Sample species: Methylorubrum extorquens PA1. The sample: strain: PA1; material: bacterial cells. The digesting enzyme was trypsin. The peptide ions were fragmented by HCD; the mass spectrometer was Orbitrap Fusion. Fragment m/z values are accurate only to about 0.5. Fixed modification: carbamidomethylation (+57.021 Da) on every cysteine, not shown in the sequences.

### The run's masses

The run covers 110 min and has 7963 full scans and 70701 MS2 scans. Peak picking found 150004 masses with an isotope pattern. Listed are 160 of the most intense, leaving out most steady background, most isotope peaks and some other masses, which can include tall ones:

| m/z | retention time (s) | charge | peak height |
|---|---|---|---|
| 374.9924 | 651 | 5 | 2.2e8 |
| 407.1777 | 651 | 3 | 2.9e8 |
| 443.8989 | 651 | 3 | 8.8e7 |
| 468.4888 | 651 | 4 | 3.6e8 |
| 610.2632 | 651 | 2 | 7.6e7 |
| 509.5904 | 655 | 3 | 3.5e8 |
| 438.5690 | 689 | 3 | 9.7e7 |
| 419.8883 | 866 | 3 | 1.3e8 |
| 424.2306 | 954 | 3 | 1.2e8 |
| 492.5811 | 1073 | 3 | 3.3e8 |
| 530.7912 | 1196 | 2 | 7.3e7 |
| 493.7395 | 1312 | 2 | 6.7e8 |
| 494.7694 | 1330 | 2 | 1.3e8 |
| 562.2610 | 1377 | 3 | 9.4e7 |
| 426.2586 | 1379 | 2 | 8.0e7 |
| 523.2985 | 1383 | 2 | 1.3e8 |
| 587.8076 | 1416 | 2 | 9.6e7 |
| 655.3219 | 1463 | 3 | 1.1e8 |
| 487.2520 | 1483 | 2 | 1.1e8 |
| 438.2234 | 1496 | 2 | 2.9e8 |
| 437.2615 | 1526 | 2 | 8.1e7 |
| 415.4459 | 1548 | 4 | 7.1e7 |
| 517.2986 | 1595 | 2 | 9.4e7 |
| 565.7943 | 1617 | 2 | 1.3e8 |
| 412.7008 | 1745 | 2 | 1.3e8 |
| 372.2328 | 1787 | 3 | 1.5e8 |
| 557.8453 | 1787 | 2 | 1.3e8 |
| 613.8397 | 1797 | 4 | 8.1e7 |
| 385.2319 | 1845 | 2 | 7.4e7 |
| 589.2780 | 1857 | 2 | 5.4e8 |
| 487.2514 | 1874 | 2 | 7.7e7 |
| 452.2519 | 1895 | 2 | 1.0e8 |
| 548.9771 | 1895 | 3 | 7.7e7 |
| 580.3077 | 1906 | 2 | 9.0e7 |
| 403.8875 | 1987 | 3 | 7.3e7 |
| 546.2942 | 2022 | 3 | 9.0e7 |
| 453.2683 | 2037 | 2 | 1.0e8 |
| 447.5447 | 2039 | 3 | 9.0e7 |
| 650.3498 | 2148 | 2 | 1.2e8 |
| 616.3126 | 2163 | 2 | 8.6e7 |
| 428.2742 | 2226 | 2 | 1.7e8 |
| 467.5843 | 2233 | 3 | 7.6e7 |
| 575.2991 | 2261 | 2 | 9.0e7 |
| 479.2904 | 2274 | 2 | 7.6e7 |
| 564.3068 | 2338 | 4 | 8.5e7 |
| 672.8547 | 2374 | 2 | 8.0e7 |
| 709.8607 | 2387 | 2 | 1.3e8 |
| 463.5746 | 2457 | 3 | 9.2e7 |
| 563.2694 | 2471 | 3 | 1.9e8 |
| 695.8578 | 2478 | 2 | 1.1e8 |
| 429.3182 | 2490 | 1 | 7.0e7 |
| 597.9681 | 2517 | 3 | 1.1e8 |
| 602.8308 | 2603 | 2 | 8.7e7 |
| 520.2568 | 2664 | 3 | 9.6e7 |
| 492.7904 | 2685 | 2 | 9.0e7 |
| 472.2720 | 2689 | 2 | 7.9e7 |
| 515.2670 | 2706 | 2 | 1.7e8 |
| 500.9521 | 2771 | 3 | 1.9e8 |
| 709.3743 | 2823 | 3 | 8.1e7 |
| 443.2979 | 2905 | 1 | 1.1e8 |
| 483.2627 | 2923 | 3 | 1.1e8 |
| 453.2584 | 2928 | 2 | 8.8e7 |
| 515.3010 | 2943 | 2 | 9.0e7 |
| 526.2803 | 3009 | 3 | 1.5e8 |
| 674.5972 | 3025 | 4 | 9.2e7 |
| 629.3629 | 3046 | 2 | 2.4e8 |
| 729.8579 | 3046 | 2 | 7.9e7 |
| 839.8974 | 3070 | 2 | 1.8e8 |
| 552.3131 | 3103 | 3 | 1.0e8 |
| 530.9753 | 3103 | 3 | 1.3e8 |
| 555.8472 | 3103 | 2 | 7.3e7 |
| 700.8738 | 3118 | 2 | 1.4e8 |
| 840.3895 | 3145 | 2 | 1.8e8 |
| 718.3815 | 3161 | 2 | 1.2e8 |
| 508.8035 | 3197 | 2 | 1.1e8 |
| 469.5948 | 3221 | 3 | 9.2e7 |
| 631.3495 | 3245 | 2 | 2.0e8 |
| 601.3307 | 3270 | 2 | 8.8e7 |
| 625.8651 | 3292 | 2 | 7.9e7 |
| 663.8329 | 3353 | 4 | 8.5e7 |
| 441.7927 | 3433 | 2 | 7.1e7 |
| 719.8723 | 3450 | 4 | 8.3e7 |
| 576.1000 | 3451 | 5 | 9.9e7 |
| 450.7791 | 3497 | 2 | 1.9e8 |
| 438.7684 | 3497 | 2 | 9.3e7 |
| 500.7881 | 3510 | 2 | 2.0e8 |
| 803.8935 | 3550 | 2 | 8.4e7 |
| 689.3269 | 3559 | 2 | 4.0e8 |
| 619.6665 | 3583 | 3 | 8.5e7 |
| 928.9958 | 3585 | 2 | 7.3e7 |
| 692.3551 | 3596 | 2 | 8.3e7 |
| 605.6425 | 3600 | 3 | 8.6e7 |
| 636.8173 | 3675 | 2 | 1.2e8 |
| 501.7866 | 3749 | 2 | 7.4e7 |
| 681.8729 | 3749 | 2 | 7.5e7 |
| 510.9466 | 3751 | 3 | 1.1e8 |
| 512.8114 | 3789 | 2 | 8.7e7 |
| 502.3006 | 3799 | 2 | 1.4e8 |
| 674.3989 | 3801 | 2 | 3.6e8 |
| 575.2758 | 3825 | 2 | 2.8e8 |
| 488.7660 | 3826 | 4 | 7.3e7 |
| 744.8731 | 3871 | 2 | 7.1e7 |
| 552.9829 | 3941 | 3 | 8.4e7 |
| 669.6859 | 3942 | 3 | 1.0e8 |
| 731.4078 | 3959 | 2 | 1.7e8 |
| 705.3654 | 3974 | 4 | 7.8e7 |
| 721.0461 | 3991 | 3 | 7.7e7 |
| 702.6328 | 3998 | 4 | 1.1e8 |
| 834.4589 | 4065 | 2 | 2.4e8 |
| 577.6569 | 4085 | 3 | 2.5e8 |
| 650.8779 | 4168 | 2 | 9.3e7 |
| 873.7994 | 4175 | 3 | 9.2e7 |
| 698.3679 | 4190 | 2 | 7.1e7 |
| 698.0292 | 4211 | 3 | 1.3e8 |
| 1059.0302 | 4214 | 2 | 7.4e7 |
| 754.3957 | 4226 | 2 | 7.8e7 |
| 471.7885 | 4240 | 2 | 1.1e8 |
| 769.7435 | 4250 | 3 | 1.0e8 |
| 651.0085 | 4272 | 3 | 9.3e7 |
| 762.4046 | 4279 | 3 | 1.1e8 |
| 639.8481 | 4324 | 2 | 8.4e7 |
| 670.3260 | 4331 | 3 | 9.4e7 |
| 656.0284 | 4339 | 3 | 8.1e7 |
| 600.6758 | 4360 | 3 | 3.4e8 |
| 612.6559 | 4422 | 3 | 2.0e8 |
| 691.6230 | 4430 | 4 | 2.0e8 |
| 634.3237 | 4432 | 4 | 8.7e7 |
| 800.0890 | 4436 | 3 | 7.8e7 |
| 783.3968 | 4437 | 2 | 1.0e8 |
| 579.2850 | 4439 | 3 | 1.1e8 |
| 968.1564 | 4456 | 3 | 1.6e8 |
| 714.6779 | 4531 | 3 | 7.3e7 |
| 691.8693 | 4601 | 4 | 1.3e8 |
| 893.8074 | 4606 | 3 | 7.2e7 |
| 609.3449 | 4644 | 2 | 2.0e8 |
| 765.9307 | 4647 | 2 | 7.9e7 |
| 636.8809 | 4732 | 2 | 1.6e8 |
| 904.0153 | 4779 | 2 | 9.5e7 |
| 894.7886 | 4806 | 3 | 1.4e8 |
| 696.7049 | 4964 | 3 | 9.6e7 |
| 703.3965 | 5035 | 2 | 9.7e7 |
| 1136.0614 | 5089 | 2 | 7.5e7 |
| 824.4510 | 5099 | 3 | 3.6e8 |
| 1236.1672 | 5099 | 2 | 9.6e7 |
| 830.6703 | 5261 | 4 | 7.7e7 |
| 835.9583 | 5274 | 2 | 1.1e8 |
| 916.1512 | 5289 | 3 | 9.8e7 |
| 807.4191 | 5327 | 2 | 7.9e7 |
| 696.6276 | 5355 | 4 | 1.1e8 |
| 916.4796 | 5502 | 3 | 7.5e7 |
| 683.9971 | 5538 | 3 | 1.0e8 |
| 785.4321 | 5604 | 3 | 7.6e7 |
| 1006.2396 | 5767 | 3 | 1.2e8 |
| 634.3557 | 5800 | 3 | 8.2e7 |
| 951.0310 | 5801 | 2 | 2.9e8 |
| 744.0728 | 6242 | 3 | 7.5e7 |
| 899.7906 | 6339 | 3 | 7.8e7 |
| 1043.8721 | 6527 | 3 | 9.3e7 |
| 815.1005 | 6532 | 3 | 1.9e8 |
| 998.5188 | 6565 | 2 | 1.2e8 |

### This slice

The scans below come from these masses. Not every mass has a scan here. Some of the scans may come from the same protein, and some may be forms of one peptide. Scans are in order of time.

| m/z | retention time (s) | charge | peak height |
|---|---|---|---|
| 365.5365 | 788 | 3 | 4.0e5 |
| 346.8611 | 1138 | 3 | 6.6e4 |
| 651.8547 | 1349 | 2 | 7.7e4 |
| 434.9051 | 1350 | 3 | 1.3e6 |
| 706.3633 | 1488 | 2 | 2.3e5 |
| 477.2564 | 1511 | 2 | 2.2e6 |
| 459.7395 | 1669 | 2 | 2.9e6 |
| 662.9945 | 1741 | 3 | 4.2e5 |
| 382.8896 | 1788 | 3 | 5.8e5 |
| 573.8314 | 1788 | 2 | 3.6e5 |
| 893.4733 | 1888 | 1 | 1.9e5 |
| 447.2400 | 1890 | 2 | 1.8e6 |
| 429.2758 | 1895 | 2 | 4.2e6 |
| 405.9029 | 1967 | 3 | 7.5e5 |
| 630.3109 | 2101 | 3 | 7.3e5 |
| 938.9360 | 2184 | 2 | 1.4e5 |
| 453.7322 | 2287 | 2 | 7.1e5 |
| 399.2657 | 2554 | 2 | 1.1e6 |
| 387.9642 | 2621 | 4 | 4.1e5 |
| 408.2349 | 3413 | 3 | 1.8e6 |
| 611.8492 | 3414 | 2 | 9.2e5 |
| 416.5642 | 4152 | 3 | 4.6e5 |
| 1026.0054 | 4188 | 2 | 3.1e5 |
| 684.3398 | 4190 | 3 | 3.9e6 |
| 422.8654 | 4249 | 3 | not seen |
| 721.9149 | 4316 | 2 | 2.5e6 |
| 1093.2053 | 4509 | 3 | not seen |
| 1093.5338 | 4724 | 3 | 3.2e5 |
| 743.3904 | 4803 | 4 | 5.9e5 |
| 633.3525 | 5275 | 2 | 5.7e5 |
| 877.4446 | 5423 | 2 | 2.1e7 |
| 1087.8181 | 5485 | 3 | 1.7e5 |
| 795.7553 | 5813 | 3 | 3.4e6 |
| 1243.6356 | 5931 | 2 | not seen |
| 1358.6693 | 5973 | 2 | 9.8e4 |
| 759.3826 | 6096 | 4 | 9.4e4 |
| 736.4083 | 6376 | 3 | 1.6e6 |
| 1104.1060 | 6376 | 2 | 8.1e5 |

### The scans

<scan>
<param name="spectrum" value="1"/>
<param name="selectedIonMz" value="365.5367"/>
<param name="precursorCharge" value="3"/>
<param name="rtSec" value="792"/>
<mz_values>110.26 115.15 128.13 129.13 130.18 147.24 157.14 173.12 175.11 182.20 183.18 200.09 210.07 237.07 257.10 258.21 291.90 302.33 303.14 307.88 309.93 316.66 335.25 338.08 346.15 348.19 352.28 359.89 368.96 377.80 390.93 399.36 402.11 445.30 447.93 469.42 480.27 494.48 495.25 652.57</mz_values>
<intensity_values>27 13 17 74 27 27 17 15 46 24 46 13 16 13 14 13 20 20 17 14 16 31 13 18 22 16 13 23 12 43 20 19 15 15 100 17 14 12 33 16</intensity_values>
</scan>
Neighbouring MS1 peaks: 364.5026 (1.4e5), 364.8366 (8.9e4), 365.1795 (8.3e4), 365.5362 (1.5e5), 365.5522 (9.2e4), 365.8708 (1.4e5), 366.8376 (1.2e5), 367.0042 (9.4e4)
Proposed sequence: QVLGDHVAQK 98%
Ions assigned:
ion	m/z
y1-H2O	129.13
y7^2	377.80
b6-H2O^2	316.66
y1	147.24
imm H	110.26
y3	346.15
y5^2	291.90
b2-H2O	210.07
y4	445.30
b5^2 or y2-H2O	257.10
a2	200.09

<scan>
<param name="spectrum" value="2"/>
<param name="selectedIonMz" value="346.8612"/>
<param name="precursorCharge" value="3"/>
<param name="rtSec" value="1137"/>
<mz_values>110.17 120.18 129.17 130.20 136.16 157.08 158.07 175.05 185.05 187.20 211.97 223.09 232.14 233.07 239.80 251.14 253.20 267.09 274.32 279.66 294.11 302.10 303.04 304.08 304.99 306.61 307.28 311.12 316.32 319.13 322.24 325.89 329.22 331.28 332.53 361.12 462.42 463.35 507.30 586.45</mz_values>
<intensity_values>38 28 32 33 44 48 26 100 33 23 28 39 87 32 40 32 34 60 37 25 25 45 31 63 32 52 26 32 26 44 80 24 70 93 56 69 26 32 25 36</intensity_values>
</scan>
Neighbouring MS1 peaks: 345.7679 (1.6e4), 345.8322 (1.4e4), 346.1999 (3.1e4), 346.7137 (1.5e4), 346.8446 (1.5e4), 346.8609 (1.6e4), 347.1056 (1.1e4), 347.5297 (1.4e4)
Proposed sequence: ALHIAATEGR 99%
Ions assigned:
ion	m/z
y1	175.05
y2	232.14
b3	322.24
y3	361.12
y5^2	267.09
a2 or y1-H2O	157.08
b2	185.05
a3	294.11

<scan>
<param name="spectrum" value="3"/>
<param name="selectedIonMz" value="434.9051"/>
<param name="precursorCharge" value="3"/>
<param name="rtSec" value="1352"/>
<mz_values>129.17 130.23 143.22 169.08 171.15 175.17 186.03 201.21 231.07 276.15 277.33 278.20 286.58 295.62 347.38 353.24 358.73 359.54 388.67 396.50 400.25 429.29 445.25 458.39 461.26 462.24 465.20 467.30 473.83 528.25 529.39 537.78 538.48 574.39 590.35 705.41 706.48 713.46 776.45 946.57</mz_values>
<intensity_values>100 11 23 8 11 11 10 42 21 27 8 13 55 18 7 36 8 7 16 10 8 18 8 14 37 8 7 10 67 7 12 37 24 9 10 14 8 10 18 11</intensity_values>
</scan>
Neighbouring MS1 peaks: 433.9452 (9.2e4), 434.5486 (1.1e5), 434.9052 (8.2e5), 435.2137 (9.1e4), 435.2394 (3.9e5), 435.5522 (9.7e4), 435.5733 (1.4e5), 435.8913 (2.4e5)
Proposed sequence: DLKGLADEGKTR 99%
Ions assigned:
ion	m/z
y9^2	473.83
a2	201.21
y4	461.26
y10^2	537.78
y6^2	353.24
y2	276.15
p-H2O^3	429.29
y7	776.45
y5^2	295.62
y7^2	388.67
y6	705.41
y9	946.57
y1	175.17
y5	590.35
b7	713.46
y4+i	462.24
y8^2	445.25
y6+i	706.48

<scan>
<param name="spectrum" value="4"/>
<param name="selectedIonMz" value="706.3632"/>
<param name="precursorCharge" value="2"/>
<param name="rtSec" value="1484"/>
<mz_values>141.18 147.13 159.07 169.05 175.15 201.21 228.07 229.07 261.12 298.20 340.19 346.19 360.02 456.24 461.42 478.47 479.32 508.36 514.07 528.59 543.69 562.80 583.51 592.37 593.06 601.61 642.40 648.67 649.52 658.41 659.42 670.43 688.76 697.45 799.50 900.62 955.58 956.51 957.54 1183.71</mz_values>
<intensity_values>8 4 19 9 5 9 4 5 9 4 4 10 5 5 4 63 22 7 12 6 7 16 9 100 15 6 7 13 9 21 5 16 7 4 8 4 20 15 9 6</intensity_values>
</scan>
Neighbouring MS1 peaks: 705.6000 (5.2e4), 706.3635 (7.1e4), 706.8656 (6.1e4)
Proposed sequence: DLPEGTEPGRGGVK 99%
Ions assigned:
ion	m/z
y12^2	592.37
y7	670.43
y13^2	648.67
a2	201.21
y12-H2O^2	583.51
y8	799.50
y11^2	543.69
y12	1183.71
b2	229.07
y4	360.02
p-H2O^2	697.45
y2-H2O	228.07
a3	298.20
y1	147.13
y9	900.62

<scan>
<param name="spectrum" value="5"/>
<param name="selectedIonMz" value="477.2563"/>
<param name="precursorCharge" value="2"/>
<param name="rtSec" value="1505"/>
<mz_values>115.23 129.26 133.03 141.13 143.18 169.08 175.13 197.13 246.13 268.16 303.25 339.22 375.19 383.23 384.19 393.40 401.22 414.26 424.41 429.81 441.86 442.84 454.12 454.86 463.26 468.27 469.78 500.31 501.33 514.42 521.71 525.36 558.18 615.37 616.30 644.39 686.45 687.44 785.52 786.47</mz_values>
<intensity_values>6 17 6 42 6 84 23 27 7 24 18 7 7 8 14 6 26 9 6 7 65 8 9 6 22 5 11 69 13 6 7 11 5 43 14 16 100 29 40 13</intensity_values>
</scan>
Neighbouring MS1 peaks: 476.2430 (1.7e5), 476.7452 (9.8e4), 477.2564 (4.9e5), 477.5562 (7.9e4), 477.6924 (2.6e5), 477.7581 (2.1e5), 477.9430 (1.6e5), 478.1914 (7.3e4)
Proposed sequence: APVADVPER 99%
Ions assigned:
ion	m/z
y6	686.45
b2	169.08
y4	500.31
y8^2	441.86
y5	615.37
a2	141.13
y7	785.52
y6+i	687.44
y3	401.22
b3	268.16
y1	175.13
y3-NH3 or y7-H2O^2	384.19
y5+i	616.30
y7+i	786.47
y4+i	501.33
b5	454.12
y3-H2O	383.23
b4	339.22
y7^2	393.40
p-H2O^2	468.27

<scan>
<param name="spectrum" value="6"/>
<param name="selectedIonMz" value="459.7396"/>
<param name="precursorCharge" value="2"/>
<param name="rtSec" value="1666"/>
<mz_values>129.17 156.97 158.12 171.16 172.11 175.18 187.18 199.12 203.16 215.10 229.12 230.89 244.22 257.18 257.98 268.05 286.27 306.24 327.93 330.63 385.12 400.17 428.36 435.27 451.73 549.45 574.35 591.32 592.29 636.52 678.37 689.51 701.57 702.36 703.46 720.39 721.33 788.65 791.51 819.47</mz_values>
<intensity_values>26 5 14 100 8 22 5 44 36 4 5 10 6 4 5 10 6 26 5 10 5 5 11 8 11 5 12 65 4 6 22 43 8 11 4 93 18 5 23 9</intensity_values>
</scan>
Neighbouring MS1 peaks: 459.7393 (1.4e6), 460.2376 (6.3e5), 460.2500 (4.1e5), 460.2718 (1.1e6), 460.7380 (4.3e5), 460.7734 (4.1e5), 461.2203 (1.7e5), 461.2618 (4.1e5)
Proposed sequence: VVEGVEMR 99%
Ions assigned:
ion	m/z
a2	171.16
y6	720.39
y5	591.32
b2	199.12
y2	306.24
y1	175.18
y6+i	721.33
y1-NH3	158.12
y5-NH3	574.35
y6-H2O	702.36
y7	819.47
y3	435.27
b4	385.12
y6-H2O+i	703.46
y5+i	592.29

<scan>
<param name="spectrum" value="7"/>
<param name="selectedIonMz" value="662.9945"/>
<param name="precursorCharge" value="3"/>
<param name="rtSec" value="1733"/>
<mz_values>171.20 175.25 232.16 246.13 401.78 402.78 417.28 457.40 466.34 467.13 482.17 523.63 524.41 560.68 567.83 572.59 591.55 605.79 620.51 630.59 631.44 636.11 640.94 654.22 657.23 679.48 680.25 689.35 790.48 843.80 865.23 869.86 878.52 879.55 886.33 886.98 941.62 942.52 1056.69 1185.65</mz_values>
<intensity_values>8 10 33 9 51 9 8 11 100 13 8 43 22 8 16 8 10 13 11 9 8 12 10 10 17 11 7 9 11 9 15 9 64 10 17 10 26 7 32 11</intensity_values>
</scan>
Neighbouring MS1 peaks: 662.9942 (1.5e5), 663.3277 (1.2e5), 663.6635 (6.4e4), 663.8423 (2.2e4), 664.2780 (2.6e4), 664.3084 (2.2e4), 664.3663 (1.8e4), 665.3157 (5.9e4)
Proposed sequence: VVSMGRPVDDEGREVEGR 90%
Ions assigned:
ion	m/z
y8^2	466.34
b16^2	878.52
y7^2	401.78
y9^2	523.63
y2	232.16
b10	1056.69
b9	941.62
p-H2O^3	657.23
b11	1185.65
y12^2	679.48
y1	175.25
y10-H2O^2	572.59
a2	171.20
b4	417.28
b9+i	942.52

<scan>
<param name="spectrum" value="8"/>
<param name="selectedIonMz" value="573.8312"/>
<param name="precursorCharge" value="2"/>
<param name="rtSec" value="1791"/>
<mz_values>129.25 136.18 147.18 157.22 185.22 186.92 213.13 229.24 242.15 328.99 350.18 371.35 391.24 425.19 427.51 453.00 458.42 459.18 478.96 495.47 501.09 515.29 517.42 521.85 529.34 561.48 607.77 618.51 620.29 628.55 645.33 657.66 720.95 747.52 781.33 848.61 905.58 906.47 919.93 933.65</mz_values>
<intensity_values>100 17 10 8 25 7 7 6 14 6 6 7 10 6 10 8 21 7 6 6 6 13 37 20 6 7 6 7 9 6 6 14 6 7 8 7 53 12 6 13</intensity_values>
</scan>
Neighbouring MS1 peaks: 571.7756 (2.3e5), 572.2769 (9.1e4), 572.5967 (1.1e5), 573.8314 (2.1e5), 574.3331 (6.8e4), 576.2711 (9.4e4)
Proposed sequence: LKGTDAAVIMK 99%
Ions assigned:
ion	m/z
y1-H2O	129.25
y9	905.58
y10^2	517.42
b7	657.66
b2	242.15
b5	515.29
y9+i	906.47
y1	147.18
y3	391.24
y5	561.48
y7	747.52
y8	848.61

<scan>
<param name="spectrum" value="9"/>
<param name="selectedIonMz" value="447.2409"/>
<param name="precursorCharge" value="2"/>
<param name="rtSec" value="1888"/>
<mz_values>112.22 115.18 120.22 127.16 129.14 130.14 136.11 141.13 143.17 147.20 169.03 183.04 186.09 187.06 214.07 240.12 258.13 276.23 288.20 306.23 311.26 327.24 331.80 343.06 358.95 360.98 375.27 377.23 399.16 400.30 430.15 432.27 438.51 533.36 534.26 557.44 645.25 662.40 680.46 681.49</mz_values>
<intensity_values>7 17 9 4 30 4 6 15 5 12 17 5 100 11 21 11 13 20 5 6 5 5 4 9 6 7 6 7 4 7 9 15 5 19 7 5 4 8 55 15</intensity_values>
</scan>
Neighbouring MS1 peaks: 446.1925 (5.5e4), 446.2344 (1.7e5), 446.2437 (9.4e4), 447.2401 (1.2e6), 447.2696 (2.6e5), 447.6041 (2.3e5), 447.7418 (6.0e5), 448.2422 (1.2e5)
Proposed sequence: NVFTGVEK 99%
Ions assigned:
ion	m/z
a2	186.09
y6	680.46
y1-H2O	129.14
b2	214.07
y2	276.23
y5	533.36
y4	432.27
y6+i	681.49
y2-H2O or y5-H2O^2	258.13
y1	147.20
imm F	120.22
y6-H2O	662.40
y5+i	534.26
y3	375.27

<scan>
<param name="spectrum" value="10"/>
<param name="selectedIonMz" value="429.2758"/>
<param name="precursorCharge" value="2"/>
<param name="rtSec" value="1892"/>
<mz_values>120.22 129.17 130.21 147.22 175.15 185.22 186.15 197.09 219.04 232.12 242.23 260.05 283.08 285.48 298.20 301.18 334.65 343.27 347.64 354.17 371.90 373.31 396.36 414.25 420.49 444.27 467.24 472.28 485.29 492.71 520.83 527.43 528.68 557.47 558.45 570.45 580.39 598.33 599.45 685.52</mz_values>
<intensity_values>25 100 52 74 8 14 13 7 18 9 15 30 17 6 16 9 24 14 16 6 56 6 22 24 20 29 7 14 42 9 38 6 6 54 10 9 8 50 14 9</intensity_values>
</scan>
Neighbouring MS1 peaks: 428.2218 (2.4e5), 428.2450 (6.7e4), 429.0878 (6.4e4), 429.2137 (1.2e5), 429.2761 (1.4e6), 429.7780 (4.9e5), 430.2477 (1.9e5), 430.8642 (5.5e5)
Proposed sequence: DGKLAILK 99%
Ions assigned:
ion	m/z
y1-H2O	129.17
y1	147.22
y7^2	371.90
y5	557.47
b6	598.33
b5	485.29
y2	260.05
y4	444.27
b4	414.25
b4-H2O	396.36
p-H2O^2	420.49
b3-H2O	283.08
y2-H2O	242.23
y6^2	343.27
b6+i	599.45
y5+i	558.45
b3	301.18
y6	685.52
b6-H2O	580.39
b5-H2O	467.24
y3	373.31

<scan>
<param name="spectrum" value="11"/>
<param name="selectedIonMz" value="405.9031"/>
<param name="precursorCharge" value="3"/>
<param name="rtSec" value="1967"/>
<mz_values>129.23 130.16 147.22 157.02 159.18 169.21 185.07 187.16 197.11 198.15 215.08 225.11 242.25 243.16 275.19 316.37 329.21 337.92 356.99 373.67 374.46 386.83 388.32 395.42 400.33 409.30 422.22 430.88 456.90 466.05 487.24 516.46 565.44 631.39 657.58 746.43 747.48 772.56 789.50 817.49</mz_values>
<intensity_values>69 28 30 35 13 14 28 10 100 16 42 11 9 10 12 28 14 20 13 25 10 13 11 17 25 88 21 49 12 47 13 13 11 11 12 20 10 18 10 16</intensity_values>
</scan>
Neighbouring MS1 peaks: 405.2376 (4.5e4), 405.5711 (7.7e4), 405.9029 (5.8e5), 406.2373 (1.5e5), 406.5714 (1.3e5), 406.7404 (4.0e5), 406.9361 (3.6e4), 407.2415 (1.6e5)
Proposed sequence: ADASDKIAALLK 45% / GADLTIEQIKK 20% / another sequence or form 35%
Ions assigned (best match):
ion	m/z
y1-H2O	129.23
y1	147.22
p-H2O^3	400.33
b9^2	422.22
b8	772.56
b2-H2O	169.21
b8^2	386.83
a2	159.18
b2	187.16
y2-H2O	242.25

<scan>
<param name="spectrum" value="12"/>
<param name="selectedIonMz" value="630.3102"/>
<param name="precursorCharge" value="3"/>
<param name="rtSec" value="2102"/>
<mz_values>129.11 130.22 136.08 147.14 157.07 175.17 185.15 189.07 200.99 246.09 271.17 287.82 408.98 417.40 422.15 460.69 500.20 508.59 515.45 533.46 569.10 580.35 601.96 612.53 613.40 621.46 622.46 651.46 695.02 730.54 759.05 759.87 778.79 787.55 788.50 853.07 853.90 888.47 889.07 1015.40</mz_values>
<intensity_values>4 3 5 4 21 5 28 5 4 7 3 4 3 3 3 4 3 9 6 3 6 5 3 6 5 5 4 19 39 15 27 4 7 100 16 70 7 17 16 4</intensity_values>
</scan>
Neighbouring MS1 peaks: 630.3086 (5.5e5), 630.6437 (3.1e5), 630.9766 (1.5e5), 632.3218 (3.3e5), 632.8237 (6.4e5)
Proposed sequence: IAMGGASGGGDEAREINGVK 99%
Ions assigned:
ion	m/z
y17^2	787.55
y18^2	853.07
y14^2	695.02
b2	185.15
y16^2	759.05
a2	157.07
y13^2	651.46
y19^2	888.47
y15^2	730.54
y9^2	508.59
y2	246.09
y9	1015.40
y1	147.14
y1-H2O	129.11

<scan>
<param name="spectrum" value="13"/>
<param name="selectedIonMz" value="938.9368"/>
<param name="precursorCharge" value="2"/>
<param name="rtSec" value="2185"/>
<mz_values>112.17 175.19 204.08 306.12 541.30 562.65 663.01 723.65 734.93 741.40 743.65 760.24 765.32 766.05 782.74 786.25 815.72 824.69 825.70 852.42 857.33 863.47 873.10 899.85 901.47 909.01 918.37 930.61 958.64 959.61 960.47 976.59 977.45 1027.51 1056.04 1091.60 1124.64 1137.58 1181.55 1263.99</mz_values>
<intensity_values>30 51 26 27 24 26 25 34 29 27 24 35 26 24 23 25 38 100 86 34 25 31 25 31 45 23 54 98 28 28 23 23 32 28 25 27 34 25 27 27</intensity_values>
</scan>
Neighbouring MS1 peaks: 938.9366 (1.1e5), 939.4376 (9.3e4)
Proposed sequence: GGDEGTRLDQLTTENDR 90%
Ions assigned:
ion	m/z
y14^2	824.69
y1	175.19
b9	901.47
y13^2	760.24
b11-H2O	1124.64
y8-NH3	959.61
y8-H2O	958.64
y9	1091.60
y15-H2O^2	873.10
b8	786.25
y8	976.59

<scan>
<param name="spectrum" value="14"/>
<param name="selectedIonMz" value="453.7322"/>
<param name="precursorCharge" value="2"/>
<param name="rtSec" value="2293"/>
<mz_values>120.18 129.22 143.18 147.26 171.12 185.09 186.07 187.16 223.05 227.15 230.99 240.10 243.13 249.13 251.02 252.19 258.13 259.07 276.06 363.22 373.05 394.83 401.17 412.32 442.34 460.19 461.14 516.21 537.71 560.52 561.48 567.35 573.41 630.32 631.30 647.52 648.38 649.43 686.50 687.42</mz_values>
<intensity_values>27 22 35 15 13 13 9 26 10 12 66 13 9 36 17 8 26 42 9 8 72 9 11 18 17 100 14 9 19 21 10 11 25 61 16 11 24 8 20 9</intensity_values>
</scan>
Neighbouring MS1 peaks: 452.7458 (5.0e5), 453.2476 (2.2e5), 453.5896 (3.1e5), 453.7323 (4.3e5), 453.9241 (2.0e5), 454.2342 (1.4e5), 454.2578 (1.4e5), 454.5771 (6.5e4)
Proposed sequence: EFGLSPEK 99%
Ions assigned:
ion	m/z
y4	460.19
y3	373.05
y4^2	230.99
y6	630.32
b2-H2O	259.07
a2	249.13
imm F	120.18
y2-H2O	258.13
y5	573.41
y1	147.26
y4+i	461.14
b5-H2O	516.21
y2	276.06

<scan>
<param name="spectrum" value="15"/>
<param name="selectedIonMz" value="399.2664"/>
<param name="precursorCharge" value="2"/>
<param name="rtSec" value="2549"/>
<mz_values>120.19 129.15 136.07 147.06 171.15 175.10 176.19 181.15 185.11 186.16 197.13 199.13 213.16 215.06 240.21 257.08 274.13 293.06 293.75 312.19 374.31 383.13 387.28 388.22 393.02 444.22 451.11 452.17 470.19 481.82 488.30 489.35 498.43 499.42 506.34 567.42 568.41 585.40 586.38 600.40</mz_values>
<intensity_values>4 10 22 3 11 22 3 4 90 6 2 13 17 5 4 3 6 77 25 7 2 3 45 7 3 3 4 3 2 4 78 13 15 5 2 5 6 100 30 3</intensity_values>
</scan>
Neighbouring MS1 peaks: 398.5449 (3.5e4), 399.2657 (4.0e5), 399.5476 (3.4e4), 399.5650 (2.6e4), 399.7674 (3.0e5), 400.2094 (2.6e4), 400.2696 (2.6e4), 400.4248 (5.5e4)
Proposed sequence: LVPTLVR 99%
Ions assigned:
ion	m/z
y5	585.40
a2	185.11
y4	488.30
y5^2	293.06
y3	387.28
y5+i	586.38
y1	175.10
b2	213.16
y4+i	489.35
y3+i	388.22
y2	274.13
y5-NH3	568.41
y5-H2O	567.42
y2-NH3	257.08
b5-H2O	506.34

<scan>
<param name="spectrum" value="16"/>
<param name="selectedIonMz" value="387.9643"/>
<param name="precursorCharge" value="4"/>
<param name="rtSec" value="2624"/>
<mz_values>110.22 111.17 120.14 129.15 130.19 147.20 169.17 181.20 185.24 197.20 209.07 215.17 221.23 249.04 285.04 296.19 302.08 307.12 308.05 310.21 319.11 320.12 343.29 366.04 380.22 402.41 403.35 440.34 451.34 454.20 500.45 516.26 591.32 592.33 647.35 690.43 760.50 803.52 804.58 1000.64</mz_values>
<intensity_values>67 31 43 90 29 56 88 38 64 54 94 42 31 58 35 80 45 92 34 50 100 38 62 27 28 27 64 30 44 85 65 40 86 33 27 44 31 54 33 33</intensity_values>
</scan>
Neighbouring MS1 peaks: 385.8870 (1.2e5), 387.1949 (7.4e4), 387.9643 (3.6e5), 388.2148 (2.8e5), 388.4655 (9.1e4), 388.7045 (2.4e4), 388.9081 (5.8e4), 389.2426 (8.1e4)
Proposed sequence: VLEHAPVLVHFCK 99%
Ions assigned:
ion	m/z
y2	307.12
y1-H2O	129.15
y4	591.32
y3	454.20
imm H	110.22
y8^2	500.45
a2	185.24
y10^3	403.35
y1	147.20
y6	803.52
y5	690.43
imm F	120.14
y4+i	592.33
y6+i	804.58
y11-H2O^3	440.34
y6^2	402.41
b10^3	366.04
b6	647.35

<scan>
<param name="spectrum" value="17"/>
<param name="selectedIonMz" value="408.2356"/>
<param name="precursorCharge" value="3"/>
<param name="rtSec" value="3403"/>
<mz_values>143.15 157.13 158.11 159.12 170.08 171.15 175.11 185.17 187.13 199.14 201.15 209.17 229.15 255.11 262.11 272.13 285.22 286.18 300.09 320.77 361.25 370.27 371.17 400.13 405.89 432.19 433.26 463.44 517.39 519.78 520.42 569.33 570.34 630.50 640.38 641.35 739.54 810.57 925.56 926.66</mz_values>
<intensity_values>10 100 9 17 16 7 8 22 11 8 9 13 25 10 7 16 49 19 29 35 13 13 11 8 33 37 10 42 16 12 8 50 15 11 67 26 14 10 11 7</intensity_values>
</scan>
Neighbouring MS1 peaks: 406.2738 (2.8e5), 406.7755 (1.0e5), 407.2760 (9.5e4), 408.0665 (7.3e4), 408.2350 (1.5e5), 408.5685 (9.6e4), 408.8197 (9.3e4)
Proposed sequence: ALIDAVAHAVSR 99%
Ions assigned:
ion	m/z
a2 or y1-H2O	157.13
y6	640.38
y5	569.33
y5^2	285.22
y9^2	463.44
y4	432.19
y6^2	320.77
y8^2	405.89
y6+i	641.35
b2	185.17
y5+i	570.34
y7	739.54
y7^2	370.27
y3	361.25
y10^2	519.78
y9	925.56
y4+i	433.26
y8	810.57
y1	175.11
y2	262.11
y9+i	926.66

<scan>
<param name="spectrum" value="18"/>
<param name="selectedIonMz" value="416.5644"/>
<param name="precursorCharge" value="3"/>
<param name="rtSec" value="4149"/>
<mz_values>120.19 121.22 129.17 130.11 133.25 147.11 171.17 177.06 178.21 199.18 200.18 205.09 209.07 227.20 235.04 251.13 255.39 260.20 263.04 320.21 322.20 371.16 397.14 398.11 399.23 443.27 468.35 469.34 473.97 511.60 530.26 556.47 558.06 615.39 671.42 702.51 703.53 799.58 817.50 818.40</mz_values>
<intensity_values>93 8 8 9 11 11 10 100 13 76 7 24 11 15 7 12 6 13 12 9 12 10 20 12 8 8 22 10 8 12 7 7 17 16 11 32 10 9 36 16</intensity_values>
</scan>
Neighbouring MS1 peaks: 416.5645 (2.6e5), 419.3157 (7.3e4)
Proposed sequence: LLGFDSFAHLK 99%
Ions assigned:
ion	m/z
imm F	120.19
a2	199.18
y7	817.50
y6	702.51
y4	468.35
y3	397.14
y5	615.39
y7+i	818.40
b2	227.20
y2	260.20
y9^2	511.60
y8^3	322.20
y1	147.11
y6+i	703.53
y1-NH3	130.11
y1-H2O	129.17
y8-H2O^2	473.97

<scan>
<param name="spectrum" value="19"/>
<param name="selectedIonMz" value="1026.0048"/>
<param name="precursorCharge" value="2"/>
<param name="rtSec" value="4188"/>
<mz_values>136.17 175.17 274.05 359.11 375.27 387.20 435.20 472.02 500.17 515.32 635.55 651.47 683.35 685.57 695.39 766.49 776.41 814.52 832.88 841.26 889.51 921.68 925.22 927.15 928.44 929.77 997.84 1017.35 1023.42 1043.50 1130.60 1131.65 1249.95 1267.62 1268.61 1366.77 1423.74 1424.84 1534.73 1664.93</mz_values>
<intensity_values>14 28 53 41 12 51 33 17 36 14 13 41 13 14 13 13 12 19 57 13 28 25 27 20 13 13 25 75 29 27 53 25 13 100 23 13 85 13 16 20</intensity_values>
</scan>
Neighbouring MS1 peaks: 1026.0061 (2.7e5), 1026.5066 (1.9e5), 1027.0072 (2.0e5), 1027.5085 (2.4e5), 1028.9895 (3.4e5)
Proposed sequence: MAAILQGVHSNYDTDLFR 99%
Ions assigned:
ion	m/z
y10	1267.62
y12	1423.74
p-H2O^2	1017.35
y14^2	832.88
b3	274.05
y9	1130.60
b4	387.20
y5	651.47
b5	500.17
y3	435.20
y15^2	889.51
y1 or a2	175.17
y8	1043.50
y16^2	925.22
y9+i	1131.65
b9	921.68
y14	1664.93
y13-NH3	1534.73
b7	685.57
imm Y	136.17
y6 or b8-H2O	766.49
y11	1366.77
y12+i	1424.84
y13^2	776.41

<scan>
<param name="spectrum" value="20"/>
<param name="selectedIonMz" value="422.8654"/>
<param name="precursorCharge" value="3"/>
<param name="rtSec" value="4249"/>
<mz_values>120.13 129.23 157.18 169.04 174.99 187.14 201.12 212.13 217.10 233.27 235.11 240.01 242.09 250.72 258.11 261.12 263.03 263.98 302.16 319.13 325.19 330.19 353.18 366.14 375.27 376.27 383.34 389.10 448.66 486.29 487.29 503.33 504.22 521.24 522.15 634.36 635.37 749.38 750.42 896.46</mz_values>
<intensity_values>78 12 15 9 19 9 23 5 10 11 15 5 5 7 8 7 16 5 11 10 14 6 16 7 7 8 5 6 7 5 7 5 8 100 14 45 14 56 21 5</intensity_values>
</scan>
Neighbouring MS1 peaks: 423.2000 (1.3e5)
Proposed sequence: not identified

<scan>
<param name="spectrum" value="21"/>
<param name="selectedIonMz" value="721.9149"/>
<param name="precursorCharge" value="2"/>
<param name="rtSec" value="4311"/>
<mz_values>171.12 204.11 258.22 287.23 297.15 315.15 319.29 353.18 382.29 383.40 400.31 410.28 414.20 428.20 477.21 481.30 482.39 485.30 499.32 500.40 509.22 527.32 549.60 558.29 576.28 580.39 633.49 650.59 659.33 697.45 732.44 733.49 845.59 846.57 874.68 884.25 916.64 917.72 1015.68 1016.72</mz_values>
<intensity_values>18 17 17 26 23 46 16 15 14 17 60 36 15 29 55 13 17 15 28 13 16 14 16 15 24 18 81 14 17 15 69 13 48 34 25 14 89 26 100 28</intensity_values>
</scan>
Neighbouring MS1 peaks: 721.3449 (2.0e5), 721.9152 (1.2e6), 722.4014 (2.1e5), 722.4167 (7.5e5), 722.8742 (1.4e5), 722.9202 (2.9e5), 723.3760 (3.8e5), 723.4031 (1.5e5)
Proposed sequence: LGSGIVALVGVSADGK 99%
Ions assigned:
ion	m/z
y11	1015.68
y10	916.64
y7	633.49
y8	732.44
a5	400.31
y5	477.21
y9	845.59
b4	315.15
b5-H2O	410.28
b5	428.20
y11+i	1016.72
a6 or y11-H2O^2	499.32
a4	287.23
y10+i	917.72
y6	576.28
b4-H2O	297.15
b7-H2O	580.39
b2	171.12
y2	204.11
b3	258.22
b6-H2O	509.22
y3	319.29
y6-H2O	558.29
b6	527.32
y8+i	733.49

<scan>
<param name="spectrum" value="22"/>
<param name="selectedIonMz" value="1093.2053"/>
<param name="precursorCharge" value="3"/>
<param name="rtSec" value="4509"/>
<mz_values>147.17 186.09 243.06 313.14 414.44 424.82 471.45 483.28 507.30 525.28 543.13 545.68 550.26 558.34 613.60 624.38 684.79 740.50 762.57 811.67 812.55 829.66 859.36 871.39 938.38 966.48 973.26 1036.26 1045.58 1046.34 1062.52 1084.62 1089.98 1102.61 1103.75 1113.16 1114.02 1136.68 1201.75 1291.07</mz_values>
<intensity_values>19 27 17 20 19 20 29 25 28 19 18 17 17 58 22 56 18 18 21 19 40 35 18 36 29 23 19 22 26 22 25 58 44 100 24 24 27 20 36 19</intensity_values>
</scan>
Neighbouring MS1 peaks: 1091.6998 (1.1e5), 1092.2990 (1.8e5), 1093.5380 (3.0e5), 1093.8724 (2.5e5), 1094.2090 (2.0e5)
Proposed sequence: AGENGIVVANQTPFYGESGGQVGDTGTISGPGLK 90%
Ions assigned:
ion	m/z
y12	1102.61
y6	558.34
y12-H2O	1084.62
b7-NH3	624.38
y9-NH3	812.55
y13	1201.75
y9	829.66
y5	471.45
y11	1045.58
y22^2	1062.52
y23^2	1113.16
y12+i	1103.75
b12-H2O	1136.68
b6-NH3	525.28
y1	147.17
y4	414.44
b8	740.50
y19^2	859.36

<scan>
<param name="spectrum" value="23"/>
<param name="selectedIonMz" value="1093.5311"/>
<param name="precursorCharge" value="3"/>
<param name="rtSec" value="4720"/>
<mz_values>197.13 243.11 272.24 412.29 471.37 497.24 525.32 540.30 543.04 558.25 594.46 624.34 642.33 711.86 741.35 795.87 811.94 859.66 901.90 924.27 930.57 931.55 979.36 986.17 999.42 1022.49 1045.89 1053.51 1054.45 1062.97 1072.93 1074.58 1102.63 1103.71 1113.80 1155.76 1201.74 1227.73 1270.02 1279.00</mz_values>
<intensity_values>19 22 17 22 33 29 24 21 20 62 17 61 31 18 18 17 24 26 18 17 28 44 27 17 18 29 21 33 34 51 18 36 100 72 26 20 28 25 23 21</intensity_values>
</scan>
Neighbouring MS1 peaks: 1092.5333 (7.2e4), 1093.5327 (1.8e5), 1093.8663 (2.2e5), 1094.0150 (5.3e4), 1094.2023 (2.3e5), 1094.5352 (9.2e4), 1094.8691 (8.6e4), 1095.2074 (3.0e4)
Against scan 22, this peptide measures about 0.98 Da heavier. Shared peaks include scan 22's y5, y6, y12, y13 and y22^2.
Proposed sequence: AGEN[+0.9840]GIVVANQTPFYGESGGQVGDTGTISGPGLK 90%
Ions assigned:
ion	m/z
y12	1102.63
y12+i	1103.71
y6	558.25
b7-H2O	624.34
y22^2	1062.97
y20-H2O^2	931.55
b11	1054.45
y22-H2O^2	1053.51
y5	471.37
b7	642.33
y13	1201.74
y10	930.57
b6-H2O	525.32
y26^2	1270.02
b5-H2O	412.29
y6-H2O	540.30
b12	1155.76
b6 or y12-H2O^2	543.04
b8	741.35
b6^2	272.24

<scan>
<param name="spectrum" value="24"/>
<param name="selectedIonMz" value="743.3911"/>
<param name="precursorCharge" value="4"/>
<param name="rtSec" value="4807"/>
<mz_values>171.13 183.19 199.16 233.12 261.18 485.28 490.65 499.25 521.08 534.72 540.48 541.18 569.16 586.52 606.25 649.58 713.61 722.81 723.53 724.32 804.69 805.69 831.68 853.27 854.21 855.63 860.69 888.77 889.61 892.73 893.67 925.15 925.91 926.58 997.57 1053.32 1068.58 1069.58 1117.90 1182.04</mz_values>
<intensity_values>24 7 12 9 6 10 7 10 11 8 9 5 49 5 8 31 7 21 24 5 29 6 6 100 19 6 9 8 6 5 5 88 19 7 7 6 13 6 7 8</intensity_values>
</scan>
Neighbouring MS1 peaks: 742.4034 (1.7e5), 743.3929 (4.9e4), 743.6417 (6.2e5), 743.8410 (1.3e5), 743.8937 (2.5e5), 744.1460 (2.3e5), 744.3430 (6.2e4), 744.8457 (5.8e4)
Proposed sequence: VVPLAEKEDDVAPYFSMVLVPGEGRRP 99%
Ions assigned:
ion	m/z
y15^2	853.27
y25^3	925.15
y15^3	569.16
y12^2	649.58
y14^2	804.69
a2	171.13
y13^2	722.81
a10	1068.58
b2	199.16
y4	485.28
y10^2	540.48
y16^2	888.77
y21^2	1182.04
y20^2	1117.90
y19^2	1053.32
y24^3	892.73

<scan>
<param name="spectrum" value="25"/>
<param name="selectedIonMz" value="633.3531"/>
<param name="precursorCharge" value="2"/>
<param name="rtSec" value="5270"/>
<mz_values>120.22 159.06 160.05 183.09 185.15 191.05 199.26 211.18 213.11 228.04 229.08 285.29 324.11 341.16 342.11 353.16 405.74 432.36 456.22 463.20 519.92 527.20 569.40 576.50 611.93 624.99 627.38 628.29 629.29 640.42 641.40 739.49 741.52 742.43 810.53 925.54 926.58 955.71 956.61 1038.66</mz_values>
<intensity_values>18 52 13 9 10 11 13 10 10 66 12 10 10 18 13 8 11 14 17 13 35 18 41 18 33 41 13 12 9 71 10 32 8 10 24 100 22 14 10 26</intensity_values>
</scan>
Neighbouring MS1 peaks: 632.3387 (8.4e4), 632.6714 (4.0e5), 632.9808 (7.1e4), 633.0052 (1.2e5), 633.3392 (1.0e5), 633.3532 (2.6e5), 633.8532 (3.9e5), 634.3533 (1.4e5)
Compared with scan 17, the neutral mass is about 43.01 Da heavier. Shared peaks include scan 17's y4, y5, y6, y7, y8, y8^2, y9 and y10^2. Moved by the same mass: that scan's b2 to 228.04.
Proposed sequence: [+43.0058]-ALIDAVAHAVSR 80% / another sequence or form 20%
Ions assigned:
ion	m/z
y9	925.54
y6	640.42
b2	228.04
y5	569.40
y10^2	519.92
y7	739.49
y10	1038.66
y8	810.53
y9+i	926.58
y11^2	576.50
b5	527.20
b3	341.16
b4	456.22
y4	432.36
y8^2	405.74
b2-NH3	211.18
y6+i	641.40

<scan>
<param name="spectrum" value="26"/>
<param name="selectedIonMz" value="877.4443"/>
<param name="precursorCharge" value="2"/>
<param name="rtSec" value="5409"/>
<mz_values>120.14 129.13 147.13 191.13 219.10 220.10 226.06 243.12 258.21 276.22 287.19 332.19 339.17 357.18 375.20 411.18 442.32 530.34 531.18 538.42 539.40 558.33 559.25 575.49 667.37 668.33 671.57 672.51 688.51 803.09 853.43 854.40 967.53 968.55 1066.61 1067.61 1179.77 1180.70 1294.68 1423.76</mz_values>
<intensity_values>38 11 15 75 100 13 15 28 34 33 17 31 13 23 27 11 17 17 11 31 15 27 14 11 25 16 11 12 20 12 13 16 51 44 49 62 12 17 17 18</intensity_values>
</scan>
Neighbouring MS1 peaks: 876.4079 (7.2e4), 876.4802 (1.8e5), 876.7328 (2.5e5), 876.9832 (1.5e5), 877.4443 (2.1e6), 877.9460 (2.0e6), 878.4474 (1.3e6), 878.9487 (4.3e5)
Proposed sequence: AFIENLVNWEYVEK 99%
Ions assigned:
ion	m/z
b2	219.10
a2	191.13
y7	967.53
y8	1066.61
imm F	120.14
y2-H2O	258.21
y2	276.22
y4	538.42
b3	332.19
y3	375.20
b5-NH3	558.33
y5	667.37
y3-H2O	357.18
b6	688.51
y1	147.13
y6	853.43
y9	1179.77
b6-NH3	671.57
b5	575.49
y1-H2O	129.13

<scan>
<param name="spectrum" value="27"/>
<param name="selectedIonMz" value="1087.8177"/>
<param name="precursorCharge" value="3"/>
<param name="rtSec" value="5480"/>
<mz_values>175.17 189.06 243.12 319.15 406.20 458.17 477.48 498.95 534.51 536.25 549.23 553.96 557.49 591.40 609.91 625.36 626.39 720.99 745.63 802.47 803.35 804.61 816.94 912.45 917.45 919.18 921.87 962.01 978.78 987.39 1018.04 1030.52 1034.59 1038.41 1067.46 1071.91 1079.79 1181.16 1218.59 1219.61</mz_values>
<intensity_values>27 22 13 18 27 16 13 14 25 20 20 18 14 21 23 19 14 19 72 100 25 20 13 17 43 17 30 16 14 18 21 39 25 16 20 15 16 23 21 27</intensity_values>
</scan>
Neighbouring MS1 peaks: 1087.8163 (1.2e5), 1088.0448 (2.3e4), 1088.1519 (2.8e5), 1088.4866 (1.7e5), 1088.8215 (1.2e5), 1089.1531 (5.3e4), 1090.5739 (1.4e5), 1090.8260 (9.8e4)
Proposed sequence: SGPPSQASEAGNDLGGDFGDLAGMLDGPGGGASGSR 90%
Ions assigned:
ion	m/z
y10	802.47
y9	745.63
y11	917.45
y12	1030.52
b20-H2O^2	921.87
y4	406.20
y1	175.17
y10+i	803.35
y14^2	609.91
y14	1218.59
y7	591.40
b6-H2O	536.25
b7	625.36
b21^2	987.39
y3	319.15
b10	912.45
y20^2	919.18

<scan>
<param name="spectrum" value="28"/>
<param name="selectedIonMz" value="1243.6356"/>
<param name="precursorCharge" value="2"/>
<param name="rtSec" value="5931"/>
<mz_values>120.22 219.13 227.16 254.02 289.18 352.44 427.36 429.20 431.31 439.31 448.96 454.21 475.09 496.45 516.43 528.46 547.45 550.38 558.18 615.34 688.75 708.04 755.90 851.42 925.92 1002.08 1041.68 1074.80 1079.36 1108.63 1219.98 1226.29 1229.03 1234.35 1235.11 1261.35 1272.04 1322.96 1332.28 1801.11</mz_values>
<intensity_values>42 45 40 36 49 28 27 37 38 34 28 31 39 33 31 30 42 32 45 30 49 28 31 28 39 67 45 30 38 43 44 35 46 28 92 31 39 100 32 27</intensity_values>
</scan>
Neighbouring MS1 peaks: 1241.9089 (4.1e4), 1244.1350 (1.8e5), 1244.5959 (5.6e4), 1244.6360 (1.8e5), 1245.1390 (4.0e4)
Proposed sequence: AFIENLVNWEYVEKLYGEAKA 60% / another sequence or form 40%
Ions assigned:
ion	m/z
y3	289.18
b5-NH3	558.18
b2	219.13
imm F	120.22
y5	475.09
p-H2O^2	1234.35

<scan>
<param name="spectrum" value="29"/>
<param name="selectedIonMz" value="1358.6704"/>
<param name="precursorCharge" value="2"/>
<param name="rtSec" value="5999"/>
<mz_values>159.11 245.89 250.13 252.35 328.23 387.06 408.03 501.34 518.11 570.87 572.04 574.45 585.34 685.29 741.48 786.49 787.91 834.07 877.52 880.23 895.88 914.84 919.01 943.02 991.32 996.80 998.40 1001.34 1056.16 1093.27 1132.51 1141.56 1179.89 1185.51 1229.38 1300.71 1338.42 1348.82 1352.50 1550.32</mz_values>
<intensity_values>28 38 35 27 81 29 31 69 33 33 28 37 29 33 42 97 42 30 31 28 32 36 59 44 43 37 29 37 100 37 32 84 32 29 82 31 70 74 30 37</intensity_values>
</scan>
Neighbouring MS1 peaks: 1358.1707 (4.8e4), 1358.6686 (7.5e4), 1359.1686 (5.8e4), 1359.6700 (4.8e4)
Proposed sequence: unknown

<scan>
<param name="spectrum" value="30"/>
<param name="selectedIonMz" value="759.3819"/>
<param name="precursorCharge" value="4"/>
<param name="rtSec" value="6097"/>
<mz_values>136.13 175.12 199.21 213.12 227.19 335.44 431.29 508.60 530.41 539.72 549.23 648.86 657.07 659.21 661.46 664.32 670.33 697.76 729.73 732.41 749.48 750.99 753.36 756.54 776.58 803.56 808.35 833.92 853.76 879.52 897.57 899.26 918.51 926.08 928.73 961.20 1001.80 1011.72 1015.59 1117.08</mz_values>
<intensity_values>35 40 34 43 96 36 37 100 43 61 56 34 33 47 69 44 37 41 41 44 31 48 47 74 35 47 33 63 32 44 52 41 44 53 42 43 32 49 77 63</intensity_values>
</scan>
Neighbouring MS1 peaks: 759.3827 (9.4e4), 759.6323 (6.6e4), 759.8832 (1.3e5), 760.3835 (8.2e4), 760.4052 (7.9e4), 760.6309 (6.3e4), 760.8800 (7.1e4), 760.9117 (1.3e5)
Proposed sequence: LLGFDSFAHLKLDDTMAGSPDAAMELLR 90%
Ions assigned:
ion	m/z
b2	227.19
y9	1015.59
y5	661.46
y7	803.56
y8	918.51
y4	530.41
b13^2	729.73
y1	175.12
b4	431.29
a2	199.21

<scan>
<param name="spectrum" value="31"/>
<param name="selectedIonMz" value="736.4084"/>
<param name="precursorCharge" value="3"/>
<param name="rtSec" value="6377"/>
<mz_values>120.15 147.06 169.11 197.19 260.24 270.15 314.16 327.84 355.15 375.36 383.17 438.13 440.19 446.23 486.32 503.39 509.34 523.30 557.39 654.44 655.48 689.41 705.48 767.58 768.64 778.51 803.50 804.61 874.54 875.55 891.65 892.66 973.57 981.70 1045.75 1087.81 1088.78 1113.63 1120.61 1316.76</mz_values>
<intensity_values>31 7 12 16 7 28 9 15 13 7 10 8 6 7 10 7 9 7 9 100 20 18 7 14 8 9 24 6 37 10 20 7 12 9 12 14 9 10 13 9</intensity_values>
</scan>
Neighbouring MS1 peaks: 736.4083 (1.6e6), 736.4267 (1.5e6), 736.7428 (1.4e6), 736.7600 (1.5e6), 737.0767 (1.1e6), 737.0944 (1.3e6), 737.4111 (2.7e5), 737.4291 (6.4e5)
Proposed sequence: AGTPITWGDDVLTILPATLPR 90%
Ions assigned:
ion	m/z
y6	654.44
y6+i	655.48
y6^2	327.84
y7	767.58
y4	486.32
b11	1113.63
y5	557.39
y9	981.70
b6-H2O	523.30
y7-H2O^2	375.36
b5	440.19

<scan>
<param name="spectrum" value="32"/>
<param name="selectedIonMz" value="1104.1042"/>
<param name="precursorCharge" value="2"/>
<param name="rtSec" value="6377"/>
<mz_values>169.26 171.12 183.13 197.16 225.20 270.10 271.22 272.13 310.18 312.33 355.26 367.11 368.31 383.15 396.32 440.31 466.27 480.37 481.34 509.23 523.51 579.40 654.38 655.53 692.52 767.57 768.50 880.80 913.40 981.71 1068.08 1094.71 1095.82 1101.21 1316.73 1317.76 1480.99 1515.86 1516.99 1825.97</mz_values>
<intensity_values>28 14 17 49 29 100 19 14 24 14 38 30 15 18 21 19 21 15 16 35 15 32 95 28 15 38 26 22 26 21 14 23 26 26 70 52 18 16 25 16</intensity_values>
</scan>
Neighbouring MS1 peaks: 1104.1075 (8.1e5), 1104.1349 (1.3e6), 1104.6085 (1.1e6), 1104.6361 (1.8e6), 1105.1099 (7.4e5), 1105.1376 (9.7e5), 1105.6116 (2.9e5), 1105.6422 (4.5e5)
Same neutral mass as scan 31, at another charge and at about the same time. Shared peaks include scan 31's b5, y6, y7 and y9.
Proposed sequence: AGTPITWGDDVLTILPATLPR 90%
Ions assigned:
ion	m/z
y6	654.38
y7	767.57
y6+i	655.53
b4-NH3	310.18
y10	1094.71
y8	880.80
y9	981.71
b5	440.31
y14	1480.99
b6-H2O	523.51

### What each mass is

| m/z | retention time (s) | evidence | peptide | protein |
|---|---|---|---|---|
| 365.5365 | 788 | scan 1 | QVLGDHVAQK | alaS |
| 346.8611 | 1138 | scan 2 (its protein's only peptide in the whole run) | ALHIAATEGR | histidine kinase (A0A1S1NXG9) (rests on one peptide) |
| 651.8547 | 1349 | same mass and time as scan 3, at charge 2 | DLKGLADEGKTR | alaS |
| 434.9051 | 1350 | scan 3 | DLKGLADEGKTR | alaS |
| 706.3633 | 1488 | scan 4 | DLPEGTEPGRGGVK | Peptidase M3 (A0A1S1P7Z5) |
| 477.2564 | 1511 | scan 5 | APVADVPER | alaS |
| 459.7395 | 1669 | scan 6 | VVEGVEMR | alaS |
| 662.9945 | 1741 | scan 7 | VVSMGRPVDDEGREVEGR | alaS |
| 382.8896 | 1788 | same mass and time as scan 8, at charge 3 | LKGTDAAVIMK | cobI |
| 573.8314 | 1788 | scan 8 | LKGTDAAVIMK | cobI |
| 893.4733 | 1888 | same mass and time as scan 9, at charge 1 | NVFTGVEK | alaS |
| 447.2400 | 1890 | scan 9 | NVFTGVEK | alaS |
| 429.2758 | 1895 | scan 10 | DGKLAILK | sodB |
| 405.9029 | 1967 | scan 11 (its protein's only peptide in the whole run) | ADASDKIAALLK (only a guess) | tssB, if the peptide is right (rests on one peptide) |
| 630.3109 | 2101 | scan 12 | IAMGGASGGGDEAREINGVK | alaS |
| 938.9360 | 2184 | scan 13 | GGDEGTRLDQLTTENDR | Uncharacterized protein (A0A1P8QJT1) |
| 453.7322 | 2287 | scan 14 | EFGLSPEK | alaS |
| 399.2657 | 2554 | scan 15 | LVPTLVR | alaS |
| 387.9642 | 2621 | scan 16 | VLEHAPVLVHFCK | cobI |
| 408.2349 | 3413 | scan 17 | ALIDAVAHAVSR | alaS |
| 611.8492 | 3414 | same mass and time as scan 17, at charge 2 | ALIDAVAHAVSR | alaS |
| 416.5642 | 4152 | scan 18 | LLGFDSFAHLK | Peptidase M3 (A0A1S1P7Z5) |
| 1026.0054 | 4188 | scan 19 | MAAILQGVHSNYDTDLFR | alaS |
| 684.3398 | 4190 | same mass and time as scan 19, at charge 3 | MAAILQGVHSNYDTDLFR | alaS |
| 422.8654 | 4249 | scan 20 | unassigned | - |
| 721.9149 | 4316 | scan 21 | LGSGIVALVGVSADGK | alaS |
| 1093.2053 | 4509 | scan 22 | AGENGIVVANQTPFYGESGGQVGDTGTISGPGLK | alaS |
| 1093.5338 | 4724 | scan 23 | AGEN[+0.9840]GIVVANQTPFYGESGGQVGDTGTISGPGLK | alaS |
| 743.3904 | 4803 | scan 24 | VVPLAEKEDDVAPYFSMVLVPGEGRRP | cobI |
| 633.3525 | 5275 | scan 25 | [+43.0058]-ALIDAVAHAVSR (uncertain) | alaS, if the peptide is right |
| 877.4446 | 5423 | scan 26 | AFIENLVNWEYVEK | sodB |
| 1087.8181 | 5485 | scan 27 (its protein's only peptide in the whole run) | SGPPSQASEAGNDLGGDFGDLAGMLDGPGGGASGSR | DUF937 domain-containing protein (A0A2N9AKY9) (rests on one peptide) |
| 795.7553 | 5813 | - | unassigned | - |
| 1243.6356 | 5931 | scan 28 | AFIENLVNWEYVEKLYGEAKA (uncertain) | sodB, if the peptide is right |
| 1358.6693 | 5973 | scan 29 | unassigned | - |
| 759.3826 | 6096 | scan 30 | LLGFDSFAHLKLDDTMAGSPDAAMELLR | Peptidase M3 (A0A1S1P7Z5) |
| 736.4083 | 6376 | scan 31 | AGTPITWGDDVLTILPATLPR | cobI |
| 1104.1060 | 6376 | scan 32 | AGTPITWGDDVLTILPATLPR | cobI |

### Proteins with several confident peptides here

- Scans 1, 3, 5, 6, 7, 9, 12, 14, 15, 17, 19, 21, 22 and 23: 13 peptides of Alanine--tRNA ligase (alaS, A9W5Y4, Methylorubrum extorquens). These scans cover residues 48-55, 117-124, 234-263, 326-332, 484-517, 576-585, 655-672, 738-746, 768-787 and 792-827 of its 891 residues. Scan 25 may belong here too.
- Scans 4, 18 and 30: 3 peptides of Peptidase M3 (BK022_06555, A0A1S1P7Z5, Methylorubrum extorquens). These scans cover residues 8-21 and 292-319 of its 699 residues.
- Scans 8, 16, 24, 31 and 32: 4 peptides of Precorrin-2 C(20)-methyltransferase (cobI, A0A1S1P351, Methylorubrum extorquens). These scans cover residues 49-61, 168-188, 195-205 and 239-265 of its 265 residues.
- Scans 10 and 26: 2 peptides of Superoxide dismutase (sodB, A0A1S1P2J3, Methylorubrum extorquens). These scans cover residues 133-140 and 179-192 of its 199 residues. Scan 28 may belong here too.